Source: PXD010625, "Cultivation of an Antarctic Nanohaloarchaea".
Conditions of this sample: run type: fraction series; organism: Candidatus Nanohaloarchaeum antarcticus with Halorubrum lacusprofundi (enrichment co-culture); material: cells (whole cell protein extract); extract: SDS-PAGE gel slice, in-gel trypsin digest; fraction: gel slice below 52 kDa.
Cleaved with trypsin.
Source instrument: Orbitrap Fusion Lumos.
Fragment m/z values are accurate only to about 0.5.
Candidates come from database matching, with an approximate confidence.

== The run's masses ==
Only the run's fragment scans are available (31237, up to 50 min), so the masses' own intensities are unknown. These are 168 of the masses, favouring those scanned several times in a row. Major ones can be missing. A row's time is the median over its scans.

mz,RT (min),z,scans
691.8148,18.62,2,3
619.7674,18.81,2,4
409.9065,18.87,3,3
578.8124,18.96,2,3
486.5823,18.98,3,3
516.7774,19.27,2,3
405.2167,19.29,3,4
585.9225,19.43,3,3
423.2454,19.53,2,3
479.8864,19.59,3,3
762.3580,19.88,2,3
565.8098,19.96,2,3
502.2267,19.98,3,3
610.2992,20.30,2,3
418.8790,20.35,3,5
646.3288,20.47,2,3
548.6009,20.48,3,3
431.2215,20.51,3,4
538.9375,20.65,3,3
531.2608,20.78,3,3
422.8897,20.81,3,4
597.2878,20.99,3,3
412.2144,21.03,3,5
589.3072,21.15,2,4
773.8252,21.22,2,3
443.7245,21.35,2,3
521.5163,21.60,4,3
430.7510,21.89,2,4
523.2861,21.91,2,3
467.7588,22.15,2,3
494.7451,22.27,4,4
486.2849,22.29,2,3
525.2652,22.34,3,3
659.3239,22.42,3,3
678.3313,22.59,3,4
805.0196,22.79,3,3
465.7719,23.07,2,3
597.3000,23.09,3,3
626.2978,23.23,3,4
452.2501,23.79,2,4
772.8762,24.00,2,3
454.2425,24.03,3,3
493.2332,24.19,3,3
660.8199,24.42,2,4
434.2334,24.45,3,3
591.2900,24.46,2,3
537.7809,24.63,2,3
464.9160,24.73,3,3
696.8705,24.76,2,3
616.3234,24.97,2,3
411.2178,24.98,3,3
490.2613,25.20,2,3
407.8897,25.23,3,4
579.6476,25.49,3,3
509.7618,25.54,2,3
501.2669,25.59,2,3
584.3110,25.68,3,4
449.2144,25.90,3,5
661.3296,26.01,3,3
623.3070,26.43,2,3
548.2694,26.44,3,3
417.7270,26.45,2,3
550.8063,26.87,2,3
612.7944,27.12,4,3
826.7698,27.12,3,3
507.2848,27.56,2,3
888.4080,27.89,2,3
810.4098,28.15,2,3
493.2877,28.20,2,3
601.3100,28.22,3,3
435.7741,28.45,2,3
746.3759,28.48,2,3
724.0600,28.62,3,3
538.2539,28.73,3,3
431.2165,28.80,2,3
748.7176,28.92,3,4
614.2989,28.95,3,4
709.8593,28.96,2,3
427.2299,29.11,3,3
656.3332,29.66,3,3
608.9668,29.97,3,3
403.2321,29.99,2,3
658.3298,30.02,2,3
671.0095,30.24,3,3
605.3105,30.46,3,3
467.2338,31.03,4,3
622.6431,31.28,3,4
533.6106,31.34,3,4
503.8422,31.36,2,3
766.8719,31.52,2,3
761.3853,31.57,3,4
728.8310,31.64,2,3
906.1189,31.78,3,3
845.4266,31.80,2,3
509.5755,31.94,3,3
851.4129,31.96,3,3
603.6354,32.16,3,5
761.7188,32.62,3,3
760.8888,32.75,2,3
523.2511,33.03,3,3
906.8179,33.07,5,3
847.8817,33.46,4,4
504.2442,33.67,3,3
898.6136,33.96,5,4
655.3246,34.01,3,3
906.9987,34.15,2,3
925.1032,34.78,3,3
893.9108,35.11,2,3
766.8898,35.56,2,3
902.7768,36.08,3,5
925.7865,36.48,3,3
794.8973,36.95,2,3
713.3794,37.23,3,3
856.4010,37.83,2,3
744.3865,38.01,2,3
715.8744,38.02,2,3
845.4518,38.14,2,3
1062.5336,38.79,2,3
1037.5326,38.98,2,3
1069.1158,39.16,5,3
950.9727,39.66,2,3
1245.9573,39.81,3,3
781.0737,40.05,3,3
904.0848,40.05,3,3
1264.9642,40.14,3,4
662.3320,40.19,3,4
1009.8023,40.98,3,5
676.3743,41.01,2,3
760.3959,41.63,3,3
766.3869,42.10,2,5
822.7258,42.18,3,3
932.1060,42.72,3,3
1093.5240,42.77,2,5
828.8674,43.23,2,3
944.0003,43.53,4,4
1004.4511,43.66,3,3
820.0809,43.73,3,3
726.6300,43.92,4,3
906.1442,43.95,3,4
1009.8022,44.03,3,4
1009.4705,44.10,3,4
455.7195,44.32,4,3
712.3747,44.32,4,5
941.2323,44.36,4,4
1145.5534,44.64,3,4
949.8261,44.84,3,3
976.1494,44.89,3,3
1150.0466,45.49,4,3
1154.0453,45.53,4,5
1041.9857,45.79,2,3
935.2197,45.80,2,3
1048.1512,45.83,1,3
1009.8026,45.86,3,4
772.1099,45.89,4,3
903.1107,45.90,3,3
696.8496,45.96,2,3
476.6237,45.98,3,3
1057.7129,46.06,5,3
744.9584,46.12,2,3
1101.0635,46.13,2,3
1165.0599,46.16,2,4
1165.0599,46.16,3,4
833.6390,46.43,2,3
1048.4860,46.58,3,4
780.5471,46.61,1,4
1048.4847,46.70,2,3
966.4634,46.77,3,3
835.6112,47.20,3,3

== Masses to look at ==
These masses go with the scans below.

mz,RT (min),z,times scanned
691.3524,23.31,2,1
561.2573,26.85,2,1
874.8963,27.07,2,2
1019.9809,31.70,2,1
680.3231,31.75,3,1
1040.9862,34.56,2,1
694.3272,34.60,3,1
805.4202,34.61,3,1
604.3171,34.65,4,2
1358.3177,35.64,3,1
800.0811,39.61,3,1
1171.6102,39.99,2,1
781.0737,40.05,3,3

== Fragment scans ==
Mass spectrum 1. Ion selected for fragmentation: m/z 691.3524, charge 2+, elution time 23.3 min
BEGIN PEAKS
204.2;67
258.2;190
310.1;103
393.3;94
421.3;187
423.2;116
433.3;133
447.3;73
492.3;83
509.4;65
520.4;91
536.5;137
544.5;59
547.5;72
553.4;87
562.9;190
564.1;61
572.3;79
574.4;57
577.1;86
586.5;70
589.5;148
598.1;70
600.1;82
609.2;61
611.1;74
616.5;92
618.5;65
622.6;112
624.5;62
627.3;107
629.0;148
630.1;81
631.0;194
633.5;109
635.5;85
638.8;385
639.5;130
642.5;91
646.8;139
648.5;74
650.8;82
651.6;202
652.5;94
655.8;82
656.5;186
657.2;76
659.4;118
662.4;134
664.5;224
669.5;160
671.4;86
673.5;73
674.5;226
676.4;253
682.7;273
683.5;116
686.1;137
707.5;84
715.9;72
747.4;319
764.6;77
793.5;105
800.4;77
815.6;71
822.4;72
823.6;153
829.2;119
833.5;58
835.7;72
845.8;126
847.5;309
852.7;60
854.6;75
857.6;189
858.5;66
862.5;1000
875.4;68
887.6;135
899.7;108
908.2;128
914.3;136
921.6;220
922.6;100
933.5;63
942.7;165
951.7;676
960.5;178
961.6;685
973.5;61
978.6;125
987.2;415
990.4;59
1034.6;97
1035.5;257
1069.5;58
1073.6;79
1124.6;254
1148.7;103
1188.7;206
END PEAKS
Best match: AGEYVDASGVTKGK
Confidence: firm
Could also be: n/a
Assignments: 862.5 [y9], 961.6 [y10], 747.4 [y8], 682.7 [p-18^2], 1124.6 [y11], 676.4 [y7], 258.2 [b3], 562.9 [y11^2], 421.3 [b4], 589.5 [y6], 433.3 [y4], 659.4 [y7-17], 393.3 [a4], 520.4 [b5], 492.3 [a5], 572.3 [y6-17], 822.4 [a9], 204.2 [y2]

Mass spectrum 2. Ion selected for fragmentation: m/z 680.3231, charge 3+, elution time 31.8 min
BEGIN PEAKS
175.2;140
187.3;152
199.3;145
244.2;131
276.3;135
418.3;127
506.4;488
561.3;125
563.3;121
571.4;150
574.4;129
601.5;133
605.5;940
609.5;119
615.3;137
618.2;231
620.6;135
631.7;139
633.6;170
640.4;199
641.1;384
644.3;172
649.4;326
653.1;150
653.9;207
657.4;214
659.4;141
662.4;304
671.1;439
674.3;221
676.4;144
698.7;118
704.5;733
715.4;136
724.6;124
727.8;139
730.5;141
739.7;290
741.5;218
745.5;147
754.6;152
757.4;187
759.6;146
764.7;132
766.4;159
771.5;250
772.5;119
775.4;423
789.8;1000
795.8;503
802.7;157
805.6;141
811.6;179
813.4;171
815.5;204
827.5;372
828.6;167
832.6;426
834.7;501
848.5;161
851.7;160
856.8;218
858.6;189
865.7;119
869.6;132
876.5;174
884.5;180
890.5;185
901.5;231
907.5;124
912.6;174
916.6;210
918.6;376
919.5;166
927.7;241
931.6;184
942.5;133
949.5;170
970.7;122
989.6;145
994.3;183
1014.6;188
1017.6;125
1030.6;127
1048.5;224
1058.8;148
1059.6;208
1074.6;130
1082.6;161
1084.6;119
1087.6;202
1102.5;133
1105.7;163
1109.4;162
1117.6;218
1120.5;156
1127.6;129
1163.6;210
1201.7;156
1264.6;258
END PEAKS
Best match: SSDQPFITDESQVVTETR
Confidence: firm
Could also be: n/a
Assignments: 605.5 [y5], 704.5 [y6], 506.4 [y4], 832.6 [y7], 775.4 [b7], 662.4 [b6], 1264.6 [y11], 901.5 [y8-18], 1163.6 [y10], 815.5 [y7-17], 757.4 [b7-18], 811.6 [y14^2], 876.5 [b8], 644.3 [b6-18], 919.5 [y8], 848.5 [a8], 1120.5 [b10], 175.2 [y1 or b2], 276.3 [y2], 1102.5 [b10-18], 418.3 [b4]

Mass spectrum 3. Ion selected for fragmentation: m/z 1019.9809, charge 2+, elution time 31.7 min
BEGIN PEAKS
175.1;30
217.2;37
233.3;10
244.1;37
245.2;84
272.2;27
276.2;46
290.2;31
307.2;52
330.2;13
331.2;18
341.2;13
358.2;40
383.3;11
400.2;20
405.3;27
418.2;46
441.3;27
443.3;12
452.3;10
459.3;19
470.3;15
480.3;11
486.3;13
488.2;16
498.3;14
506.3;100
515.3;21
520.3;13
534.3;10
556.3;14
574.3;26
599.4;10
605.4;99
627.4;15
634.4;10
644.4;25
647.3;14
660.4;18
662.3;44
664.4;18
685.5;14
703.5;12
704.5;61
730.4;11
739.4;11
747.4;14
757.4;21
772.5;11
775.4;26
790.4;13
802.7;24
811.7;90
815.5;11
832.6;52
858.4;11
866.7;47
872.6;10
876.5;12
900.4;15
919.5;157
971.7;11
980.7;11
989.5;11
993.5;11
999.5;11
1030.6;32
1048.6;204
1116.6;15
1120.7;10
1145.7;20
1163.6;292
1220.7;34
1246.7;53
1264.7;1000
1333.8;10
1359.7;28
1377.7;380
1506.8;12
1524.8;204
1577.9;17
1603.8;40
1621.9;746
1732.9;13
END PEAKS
The same neutral mass as scan 2, in a different charge state and at about the same time. Shared peaks include that scan's y4, y5, y6, y7, y8, y10, y11 and y14^2.
Best match: SSDQPFITDESQVVTETR
Confidence: firm
Could also be: n/a
Assignments: 1264.7 [y11], 1621.9 [y14], 1377.7 [y12], 1163.6 [y10], 1524.8 [y13], 1048.6 [y9], 919.5 [y8], 506.3 [y4], 605.4 [y5], 811.7 [y14^2], 704.5 [y6], 1246.7 [y11-18], 832.6 [y7], 866.7 [y15-18^2], 276.2 [y2], 418.2 [b4], 662.3 [b6], 1603.8 [y14-18], 1030.6 [y9-18], 290.2 [b3], 1359.7 [y12-18], 405.3 [y3], 272.2 [b3-18], 775.4 [b7], 644.4 [b6-18], 802.7 [y14-18^2], 515.3 [b5], 757.4 [b7-18], 400.2 [b4-18]

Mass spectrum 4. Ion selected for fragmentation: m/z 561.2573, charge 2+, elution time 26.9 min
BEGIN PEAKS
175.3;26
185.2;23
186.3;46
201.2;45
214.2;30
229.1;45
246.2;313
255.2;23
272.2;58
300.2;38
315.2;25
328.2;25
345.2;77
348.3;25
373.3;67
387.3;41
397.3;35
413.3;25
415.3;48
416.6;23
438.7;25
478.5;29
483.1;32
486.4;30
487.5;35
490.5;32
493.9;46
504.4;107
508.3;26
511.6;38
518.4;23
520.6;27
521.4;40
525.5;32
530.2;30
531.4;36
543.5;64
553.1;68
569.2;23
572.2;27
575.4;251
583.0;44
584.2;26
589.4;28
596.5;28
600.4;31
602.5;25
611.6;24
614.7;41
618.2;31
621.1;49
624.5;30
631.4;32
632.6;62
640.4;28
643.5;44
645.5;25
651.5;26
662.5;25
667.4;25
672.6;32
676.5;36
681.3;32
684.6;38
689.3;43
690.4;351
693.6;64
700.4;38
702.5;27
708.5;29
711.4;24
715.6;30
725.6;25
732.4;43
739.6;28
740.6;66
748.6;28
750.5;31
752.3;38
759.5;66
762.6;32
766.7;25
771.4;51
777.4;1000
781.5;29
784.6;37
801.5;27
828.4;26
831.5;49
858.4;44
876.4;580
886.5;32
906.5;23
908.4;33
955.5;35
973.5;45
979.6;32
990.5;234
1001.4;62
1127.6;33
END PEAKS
Best match: MNVSDAMTPR
Confidence: firm
Could also be: n/a
Assignments: 777.4 [y7], 876.4 [y8], 690.4 [y6], 246.2 [b2], 575.4 [y5], 990.5 [y9], 504.4 [y4], 345.2 [b3], 373.3 [y3], 272.2 [y2], 415.3 [b4-17], 973.5 [y9-17], 229.1 [b2-17], 618.2 [b6], 328.2 [b3-17], 255.2 [y2-17]

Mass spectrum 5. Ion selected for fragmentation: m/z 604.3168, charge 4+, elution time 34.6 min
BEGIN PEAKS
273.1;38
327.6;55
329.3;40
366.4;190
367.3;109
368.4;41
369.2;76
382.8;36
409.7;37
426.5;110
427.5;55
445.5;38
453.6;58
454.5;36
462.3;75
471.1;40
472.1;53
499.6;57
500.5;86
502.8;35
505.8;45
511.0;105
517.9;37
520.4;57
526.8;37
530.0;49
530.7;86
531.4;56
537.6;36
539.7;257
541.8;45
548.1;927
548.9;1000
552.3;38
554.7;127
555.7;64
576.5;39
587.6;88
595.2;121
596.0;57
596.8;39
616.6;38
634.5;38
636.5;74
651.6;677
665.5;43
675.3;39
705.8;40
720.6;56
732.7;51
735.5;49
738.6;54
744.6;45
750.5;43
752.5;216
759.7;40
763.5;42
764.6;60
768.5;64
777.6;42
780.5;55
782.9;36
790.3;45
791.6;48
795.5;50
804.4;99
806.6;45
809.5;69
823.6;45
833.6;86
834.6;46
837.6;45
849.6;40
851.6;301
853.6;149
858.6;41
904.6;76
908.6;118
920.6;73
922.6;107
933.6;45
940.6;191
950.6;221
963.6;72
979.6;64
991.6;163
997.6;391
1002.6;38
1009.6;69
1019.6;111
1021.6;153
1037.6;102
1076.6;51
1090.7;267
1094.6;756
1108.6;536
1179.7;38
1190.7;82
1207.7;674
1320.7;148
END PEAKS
Best match: WLLDHDAVSAVIPGSTTPEHIR
Confidence: firm
Could also be: n/a
Assignments: 548.1 [y10^2], 1094.6 [y10], 651.6 [y5], 1207.7 [y11 or b11], 1108.6 [b10], 997.6 [y9], 851.6 [b7], 1090.7 [b10-18], 950.6 [b8], 752.5 [y6], 940.6 [y8], 853.6 [y7], 1320.7 [b12], 1019.6 [b9-18], 426.5 [b7^2], 1037.6 [b9], 833.6 [b7-18], 1190.7 [y11-17], 979.6 [y9-18], 780.5 [b6], 1076.6 [y10-18], 834.6 [b7-18+i], 665.5 [b5]

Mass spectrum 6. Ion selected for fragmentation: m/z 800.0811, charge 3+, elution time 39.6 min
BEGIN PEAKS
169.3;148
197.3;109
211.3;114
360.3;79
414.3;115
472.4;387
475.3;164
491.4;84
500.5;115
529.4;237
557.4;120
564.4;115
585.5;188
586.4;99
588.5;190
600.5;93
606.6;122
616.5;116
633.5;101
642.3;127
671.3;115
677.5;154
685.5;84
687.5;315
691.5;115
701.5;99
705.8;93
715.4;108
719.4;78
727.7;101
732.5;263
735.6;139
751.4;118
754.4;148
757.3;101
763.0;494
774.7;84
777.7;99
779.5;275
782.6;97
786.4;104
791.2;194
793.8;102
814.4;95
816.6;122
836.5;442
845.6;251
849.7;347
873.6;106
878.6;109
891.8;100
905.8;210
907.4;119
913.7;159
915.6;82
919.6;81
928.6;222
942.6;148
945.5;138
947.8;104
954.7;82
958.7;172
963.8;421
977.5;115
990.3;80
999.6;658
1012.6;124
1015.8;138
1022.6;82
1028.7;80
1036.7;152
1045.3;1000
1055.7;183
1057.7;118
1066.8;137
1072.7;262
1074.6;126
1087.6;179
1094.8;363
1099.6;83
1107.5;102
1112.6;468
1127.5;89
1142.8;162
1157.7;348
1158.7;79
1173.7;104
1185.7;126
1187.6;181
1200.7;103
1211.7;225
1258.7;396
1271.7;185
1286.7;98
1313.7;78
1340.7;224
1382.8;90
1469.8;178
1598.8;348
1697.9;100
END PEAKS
Best match: IPVYDLVEEEVIYGH[Carbamidomethyl]LPAER
Confidence: tentative
Could also be: IPVYDLVEEEVIYGHLPAE[Carbamidomethyl]R (speculative)
The fragments leave the site open.
Assignments (first sequence): 1045.3 [y17^2], 999.6 [y8], 1112.6 [y9], 836.5 [y7], 963.8 [y16^2], 472.4 [y4], 1094.8 [y18^2], 1598.8 [y13], 849.7 [y14^2], 779.5 [y6], 1211.7 [y10], 1340.7 [y11], 791.2 [y13-18^2], 588.5 [b5], 585.5 [y5], 1187.6 [b10], 1469.8 [y12], 735.6 [y12^2], 1012.6 [b17^2], 606.6 [y10^2], 500.5 [y8^2], 211.3 [b2], 1697.9 [y14], 701.5 [b6], 1286.7 [b11]

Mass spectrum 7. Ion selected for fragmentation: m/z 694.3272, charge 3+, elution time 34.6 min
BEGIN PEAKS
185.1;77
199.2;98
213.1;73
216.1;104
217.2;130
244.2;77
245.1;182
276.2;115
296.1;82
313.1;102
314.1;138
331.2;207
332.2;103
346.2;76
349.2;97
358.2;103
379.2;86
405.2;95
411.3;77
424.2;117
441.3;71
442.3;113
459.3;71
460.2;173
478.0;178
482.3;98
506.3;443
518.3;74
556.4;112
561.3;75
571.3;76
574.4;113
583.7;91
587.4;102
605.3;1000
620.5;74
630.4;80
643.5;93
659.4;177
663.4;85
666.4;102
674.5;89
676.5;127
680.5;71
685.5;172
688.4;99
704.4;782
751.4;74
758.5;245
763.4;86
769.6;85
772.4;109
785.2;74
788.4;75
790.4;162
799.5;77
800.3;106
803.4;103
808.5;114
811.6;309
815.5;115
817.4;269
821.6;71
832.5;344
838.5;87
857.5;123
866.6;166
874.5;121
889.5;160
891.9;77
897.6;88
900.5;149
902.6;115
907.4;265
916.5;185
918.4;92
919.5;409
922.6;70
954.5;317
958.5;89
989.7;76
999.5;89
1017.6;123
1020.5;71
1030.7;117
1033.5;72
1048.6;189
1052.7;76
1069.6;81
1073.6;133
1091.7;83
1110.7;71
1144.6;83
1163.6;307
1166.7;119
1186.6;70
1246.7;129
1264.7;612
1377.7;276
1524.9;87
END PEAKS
Relative to scan 2, the neutral mass is about 42.01 Da heavier. Recurring here: scan 2's y4, y5, y6, y7, y8, y10, y11 and y14^2. Shifted by that mass: scan 2's b4 to 460.2, b7 to 817.4, b8 to 918.4.
Best match: [Acetyl]-SSDQPFITDESQVVTETR
Confidence: firm
Could also be: n/a
Assignments: 605.3 [y5], 704.4 [y6], 1264.7 [y11], 506.3 [y4], 919.5 [y8], 832.5 [y7], 811.6 [y14^2], 1163.6 [y10], 1377.7 [y12], 817.4 [b7], 1048.6 [y9], 460.2 [b4], 866.6 [y15-18^2], 900.5 [b8-18], 314.1 [b3-18], 217.2 [b2], 1246.7 [y11-18], 276.2 [y2], 442.3 [b4-18], 587.4 [y5-18], 688.4 [p-18^3], 199.2 [b2-18], 405.2 [y3], 918.4 [b8], 1524.9 [y13], 799.5 [b7-18], 788.4 [b14^2], 1033.5 [b9]

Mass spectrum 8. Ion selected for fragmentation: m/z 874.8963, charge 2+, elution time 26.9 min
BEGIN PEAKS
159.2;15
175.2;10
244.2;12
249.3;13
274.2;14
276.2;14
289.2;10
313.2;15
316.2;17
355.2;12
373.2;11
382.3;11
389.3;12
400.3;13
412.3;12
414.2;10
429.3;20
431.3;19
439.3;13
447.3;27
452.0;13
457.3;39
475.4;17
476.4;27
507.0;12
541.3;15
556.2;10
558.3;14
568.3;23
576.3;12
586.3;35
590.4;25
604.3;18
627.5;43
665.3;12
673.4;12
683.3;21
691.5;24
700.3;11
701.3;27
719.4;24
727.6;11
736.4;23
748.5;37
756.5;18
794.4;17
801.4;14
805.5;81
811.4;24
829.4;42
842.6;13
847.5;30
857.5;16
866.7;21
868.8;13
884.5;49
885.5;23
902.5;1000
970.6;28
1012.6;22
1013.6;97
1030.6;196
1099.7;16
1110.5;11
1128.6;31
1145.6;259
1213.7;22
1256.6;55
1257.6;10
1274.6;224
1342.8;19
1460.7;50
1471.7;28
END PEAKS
Best match: GSGSWEDQPGGTNSLTR
Confidence: firm
Could also be: n/a
Assignments: 902.5 [y9], 1145.6 [y11], 1274.6 [y12], 1030.6 [y10], 1013.6 [y10-17], 805.5 [y8], 1460.7 [y13], 884.5 [y9-18], 829.4 [b8-18], 457.3 [b5-18], 748.5 [y7], 586.3 [b6-18], 1128.6 [y11-17], 847.5 [b8], 701.3 [b7-18], 476.4 [y4], 447.3 [a5], 590.4 [y5], 719.4 [b7], 691.5 [y6], 1012.6 [y10-18], 276.2 [y2], 175.2 [y1]

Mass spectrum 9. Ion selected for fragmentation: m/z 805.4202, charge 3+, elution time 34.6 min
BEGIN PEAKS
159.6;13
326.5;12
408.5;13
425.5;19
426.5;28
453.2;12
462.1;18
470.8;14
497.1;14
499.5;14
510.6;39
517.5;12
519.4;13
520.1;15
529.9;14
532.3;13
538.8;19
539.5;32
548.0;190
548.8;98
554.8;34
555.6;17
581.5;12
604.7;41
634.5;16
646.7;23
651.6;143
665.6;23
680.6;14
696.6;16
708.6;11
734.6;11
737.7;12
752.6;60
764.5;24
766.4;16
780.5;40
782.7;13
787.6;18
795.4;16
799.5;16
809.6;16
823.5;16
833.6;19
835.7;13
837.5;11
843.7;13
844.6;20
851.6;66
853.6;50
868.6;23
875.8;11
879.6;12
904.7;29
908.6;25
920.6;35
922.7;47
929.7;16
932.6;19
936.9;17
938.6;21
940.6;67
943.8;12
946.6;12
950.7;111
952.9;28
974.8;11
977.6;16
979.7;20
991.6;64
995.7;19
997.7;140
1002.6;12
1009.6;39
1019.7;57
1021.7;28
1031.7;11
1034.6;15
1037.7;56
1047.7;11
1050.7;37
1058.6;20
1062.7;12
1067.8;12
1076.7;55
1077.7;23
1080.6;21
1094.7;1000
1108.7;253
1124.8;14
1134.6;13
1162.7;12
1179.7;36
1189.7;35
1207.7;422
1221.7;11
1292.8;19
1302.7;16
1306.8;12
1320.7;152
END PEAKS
Same neutral mass as scan 5, in a different charge state and at about the same time. Shared peaks include scan 5's b12, y5, y6, y7, y8, y9, y10 and y10^2.
Best match: WLLDHDAVSAVIPGSTTPEHIR
Confidence: firm
Could also be: n/a
Assignments: 1094.7 [y10], 1207.7 [y11 or b11], 1108.7 [b10], 548.0 [y10^2], 1320.7 [b12], 651.6 [y5], 997.7 [y9], 950.7 [b8], 940.6 [y8], 851.6 [b7], 752.6 [y6], 1019.7 [b9-18], 1037.7 [b9], 1076.7 [y10-18], 853.6 [y7], 780.5 [b6], 426.5 [b7^2], 665.6 [b5], 979.7 [y9-18]

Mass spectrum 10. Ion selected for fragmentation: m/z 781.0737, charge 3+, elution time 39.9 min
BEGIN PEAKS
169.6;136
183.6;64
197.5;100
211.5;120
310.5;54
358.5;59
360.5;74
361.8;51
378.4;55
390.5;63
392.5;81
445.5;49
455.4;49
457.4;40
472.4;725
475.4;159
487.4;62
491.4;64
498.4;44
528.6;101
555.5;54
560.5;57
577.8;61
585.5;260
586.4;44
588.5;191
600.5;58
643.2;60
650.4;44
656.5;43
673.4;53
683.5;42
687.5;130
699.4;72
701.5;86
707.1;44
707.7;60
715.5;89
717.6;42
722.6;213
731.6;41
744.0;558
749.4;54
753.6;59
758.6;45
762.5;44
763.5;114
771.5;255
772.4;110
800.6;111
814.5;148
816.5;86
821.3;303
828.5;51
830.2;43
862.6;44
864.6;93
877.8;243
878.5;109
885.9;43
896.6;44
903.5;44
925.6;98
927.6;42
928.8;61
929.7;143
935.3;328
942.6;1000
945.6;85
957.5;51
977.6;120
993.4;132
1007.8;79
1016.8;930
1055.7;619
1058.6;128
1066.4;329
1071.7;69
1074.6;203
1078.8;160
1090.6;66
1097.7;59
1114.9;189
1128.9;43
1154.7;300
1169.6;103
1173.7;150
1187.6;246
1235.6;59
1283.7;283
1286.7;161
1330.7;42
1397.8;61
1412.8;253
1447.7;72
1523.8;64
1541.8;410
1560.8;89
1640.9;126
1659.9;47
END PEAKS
Best match: IPVYDLVEEEVIYGHLPAER
Confidence: firm
Could also be: n/a
Assignments: 942.6 [y8], 1016.8 [y17^2], 472.4 [y4], 1055.7 [y9], 1541.8 [y13], 1066.4 [y18^2], 935.3 [y16^2], 821.3 [y14^2], 1154.7 [y10], 1283.7 [y11], 585.5 [y5], 771.5 [y13^2], 1412.8 [y12], 1187.6 [b10], 877.8 [y15^2], 722.6 [y6], 588.5 [b5], 1114.9 [y19^2], 1286.7 [b11], 929.7 [b8], 1058.6 [b9], 1640.9 [y14], 800.6 [b7], 1169.6 [b10-18], 528.6 [y9^2], 925.6 [y8-17], 701.5 [b6], 390.5 [y7^2], 577.8 [y10^2], 361.8 [y6^2], 707.1 [y12^2], 586.4 [y5+i], 683.5 [b6-18]

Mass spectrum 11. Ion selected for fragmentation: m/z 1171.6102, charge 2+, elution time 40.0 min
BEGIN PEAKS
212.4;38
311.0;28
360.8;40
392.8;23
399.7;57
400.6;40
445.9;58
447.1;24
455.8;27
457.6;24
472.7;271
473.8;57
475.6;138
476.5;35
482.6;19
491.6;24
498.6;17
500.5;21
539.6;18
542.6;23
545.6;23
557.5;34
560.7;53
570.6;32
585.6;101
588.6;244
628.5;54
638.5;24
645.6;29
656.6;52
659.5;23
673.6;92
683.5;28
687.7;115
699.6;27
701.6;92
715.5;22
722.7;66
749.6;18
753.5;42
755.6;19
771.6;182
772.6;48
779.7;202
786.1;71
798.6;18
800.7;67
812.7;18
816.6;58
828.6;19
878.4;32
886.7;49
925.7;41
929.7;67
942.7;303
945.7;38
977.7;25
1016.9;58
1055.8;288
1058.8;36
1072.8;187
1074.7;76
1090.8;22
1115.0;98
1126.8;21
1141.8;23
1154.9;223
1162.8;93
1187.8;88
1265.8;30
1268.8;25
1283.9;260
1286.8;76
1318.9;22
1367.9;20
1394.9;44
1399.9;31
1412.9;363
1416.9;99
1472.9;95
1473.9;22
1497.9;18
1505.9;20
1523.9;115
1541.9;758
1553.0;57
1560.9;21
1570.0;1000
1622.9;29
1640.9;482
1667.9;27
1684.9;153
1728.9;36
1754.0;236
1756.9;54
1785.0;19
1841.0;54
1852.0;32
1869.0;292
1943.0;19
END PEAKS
Best match: IPVYDLVEEEVIYGHLPAER at M+1
Confidence: firm
Could also be: n/a
Assignments: 1541.9 [y13], 1640.9 [y14], 1412.9 [y12], 942.7 [y8], 1869.0 [y16], 1055.8 [y9], 472.7 [y4], 1283.9 [y11], 588.6 [b5], 1754.0 [y15], 1154.9 [y10], 779.7 [y7], 771.6 [y13^2], 1523.9 [y13-18], 585.6 [y5], 1115.0 [y19^2], 701.6 [b6], 673.6 [a6], 1187.8 [b10], 1286.8 [b11], 800.7 [b7], 929.7 [b8], 722.7 [y6], 1016.9 [y17^2], 473.8 [y4+i], 1756.9 [b15], 1394.9 [y12-18], 925.7 [y8-17], 1058.8 [b9], 570.6 [b5-18], 1399.9 [b12], 1265.8 [y11-18], 1622.9 [y14-18], 683.5 [b6-18], 1268.8 [b11-18]

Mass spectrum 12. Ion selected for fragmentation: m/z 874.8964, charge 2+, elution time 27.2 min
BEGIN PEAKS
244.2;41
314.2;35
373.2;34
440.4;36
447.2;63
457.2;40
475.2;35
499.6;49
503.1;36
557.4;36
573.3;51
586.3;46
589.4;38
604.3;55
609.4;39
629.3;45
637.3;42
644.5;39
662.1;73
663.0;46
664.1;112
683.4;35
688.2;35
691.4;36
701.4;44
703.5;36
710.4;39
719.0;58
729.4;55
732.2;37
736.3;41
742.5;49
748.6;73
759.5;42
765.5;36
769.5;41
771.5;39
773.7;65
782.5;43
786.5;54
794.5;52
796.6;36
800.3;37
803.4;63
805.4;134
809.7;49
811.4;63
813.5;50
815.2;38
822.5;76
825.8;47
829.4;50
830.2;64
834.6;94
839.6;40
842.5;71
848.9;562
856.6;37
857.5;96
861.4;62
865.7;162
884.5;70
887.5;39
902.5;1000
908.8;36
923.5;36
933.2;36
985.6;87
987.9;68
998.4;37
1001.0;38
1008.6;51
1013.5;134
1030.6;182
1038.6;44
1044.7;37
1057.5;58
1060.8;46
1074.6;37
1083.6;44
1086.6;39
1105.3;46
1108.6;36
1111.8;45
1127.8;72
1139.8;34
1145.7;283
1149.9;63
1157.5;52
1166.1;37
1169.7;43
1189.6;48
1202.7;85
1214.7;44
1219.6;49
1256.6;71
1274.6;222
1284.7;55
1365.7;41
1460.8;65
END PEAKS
The same precursor as scan 8 and at about the same time. Recurring here: scan 8's y7, y8, y9, y10, y11, y12 and y13.
Best match: GSGSWEDQPGGTNSLTR
Confidence: firm
Could also be: n/a
Assignments: 902.5 [y9], 1145.7 [y11], 1274.6 [y12], 1030.6 [y10], 865.7 [p-18^2], 805.4 [y8], 1013.5 [y10-17], 748.6 [y7], 884.5 [y9-18], 1460.8 [y13], 447.2 [a5], 604.3 [b6], 829.4 [b8-18], 586.3 [b6-18], 701.4 [b7-18], 457.2 [b5-18], 475.2 [b5]

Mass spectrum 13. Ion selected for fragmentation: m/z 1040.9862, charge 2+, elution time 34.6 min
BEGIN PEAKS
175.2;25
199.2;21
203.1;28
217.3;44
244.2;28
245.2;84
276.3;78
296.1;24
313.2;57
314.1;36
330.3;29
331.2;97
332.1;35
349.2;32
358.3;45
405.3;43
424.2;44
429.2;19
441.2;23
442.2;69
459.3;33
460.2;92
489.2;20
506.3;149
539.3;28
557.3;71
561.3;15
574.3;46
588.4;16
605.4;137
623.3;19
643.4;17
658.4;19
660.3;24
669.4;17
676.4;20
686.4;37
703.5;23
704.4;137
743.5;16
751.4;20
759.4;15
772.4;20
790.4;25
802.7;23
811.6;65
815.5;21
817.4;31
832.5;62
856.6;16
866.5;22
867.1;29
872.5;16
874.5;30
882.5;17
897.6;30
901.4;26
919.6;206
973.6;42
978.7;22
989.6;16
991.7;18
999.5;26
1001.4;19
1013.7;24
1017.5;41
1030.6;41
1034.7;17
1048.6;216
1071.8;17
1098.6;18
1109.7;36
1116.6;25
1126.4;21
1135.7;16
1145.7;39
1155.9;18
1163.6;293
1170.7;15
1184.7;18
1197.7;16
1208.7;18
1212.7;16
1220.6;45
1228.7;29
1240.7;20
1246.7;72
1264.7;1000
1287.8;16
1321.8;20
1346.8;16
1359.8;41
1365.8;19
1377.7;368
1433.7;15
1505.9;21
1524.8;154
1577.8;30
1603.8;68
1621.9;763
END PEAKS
The same neutral mass as scan 7, in a different charge state and at about the same time. Shared peaks include that scan's y7, y8, y9, y10, y11, y12, y13 and y14^2.
Best match: [Acetyl]-SSDQPFITDESQVVTETR
Confidence: firm
Could also be: n/a
Assignments: 1264.7 [y11], 1621.9 [y14], 1377.7 [y12], 1163.6 [y10], 1048.6 [y9], 919.6 [y8], 1524.8 [y13], 506.3 [y4], 605.4 [y5], 704.4 [b6 or y6], 460.2 [b4], 276.3 [y2], 1246.7 [y11-18], 557.3 [b5], 442.2 [b4-18], 1603.8 [y14-18], 811.6 [y14^2], 832.5 [y7], 217.3 [b2], 405.3 [y3], 1030.6 [y9-18], 686.4 [b6-18], 817.4 [b7], 539.3 [b5-18], 901.4 [b8-17], 175.2 [y1], 199.2 [b2-18], 815.5 [y7-17], 489.2 [y4-17], 676.4 [a6]

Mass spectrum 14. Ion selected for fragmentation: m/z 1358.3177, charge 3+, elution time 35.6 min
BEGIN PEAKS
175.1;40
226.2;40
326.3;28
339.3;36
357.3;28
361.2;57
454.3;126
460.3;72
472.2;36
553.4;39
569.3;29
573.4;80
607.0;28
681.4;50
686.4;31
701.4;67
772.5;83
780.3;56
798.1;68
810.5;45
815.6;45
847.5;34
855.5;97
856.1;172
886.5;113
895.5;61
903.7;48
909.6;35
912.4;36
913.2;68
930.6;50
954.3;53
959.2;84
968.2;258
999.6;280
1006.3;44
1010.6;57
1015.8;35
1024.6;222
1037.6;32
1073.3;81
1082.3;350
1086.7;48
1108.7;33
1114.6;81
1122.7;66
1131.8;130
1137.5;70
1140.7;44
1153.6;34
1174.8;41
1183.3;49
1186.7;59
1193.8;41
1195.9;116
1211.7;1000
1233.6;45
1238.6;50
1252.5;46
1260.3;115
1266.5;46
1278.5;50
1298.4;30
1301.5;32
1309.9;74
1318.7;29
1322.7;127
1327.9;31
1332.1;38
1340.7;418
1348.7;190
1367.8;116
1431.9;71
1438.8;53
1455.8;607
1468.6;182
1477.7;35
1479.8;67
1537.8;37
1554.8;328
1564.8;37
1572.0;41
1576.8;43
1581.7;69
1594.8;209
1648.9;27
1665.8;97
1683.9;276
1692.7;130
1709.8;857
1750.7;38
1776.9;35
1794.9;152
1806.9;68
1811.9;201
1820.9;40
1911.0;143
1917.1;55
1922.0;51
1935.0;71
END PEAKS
Best match: KITTELEDRFDMDDPQIDVQEVDEPDLNAQIVADR
Confidence: firm
Could also be: n/a
Assignments: 1211.7 [y11], 1709.8 [b14], 1455.8 [y13], 1340.7 [y12], 1082.3 [b18^2], 1554.8 [y14], 999.6 [y9], 1683.9 [y15], 968.2 [b16^2], 1024.6 [b17^2], 1594.8 [b13], 1811.9 [y16], 1348.7 [b11], 1794.9 [y16-17], 1911.0 [y17], 1692.7 [b14-17], 1131.8 [b19^2], 1322.7 [y12-18], 1195.9 [b20^2], 1260.3 [b21^2], 886.5 [y8], 855.5 [b14^2], 1665.8 [y15-18], 959.2 [b16-18^2], 772.5 [y7], 1073.3 [b18-18^2], 1114.6 [y10], 573.4 [y5 or b5], 460.3 [y4], 1935.0 [b16], 1431.9 [b24^2], 1806.9 [b15], 1479.8 [b12], 701.4 [y6], 361.2 [y3], 1438.8 [y13-17], 930.6 [b8], 1086.7 [b9], 1233.6 [b10], 815.6 [b7], 1576.8 [b13-18], 175.1 [y1], 686.4 [b6], 326.3 [b3-17]

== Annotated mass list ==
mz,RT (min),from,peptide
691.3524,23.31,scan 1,AGEYVDASGVTKGK
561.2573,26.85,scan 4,MNVSDAMTPR
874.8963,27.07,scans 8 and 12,GSGSWEDQPGGTNSLTR
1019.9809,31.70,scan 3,SSDQPFITDESQVVTETR
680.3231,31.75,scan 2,SSDQPFITDESQVVTETR
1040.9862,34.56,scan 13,[Acetyl]-SSDQPFITDESQVVTETR
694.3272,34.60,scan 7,[Acetyl]-SSDQPFITDESQVVTETR
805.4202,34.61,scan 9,WLLDHDAVSAVIPGSTTPEHIR
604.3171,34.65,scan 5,WLLDHDAVSAVIPGSTTPEHIR
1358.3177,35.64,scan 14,KITTELEDRFDMDDPQIDVQEVDEPDLNAQIVADR
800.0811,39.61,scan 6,IPVYDLVEEEVIYGH[Carbamidomethyl]LPAER (uncertain)
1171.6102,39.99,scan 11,IPVYDLVEEEVIYGHLPAER at M+1
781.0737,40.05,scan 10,IPVYDLVEEEVIYGHLPAER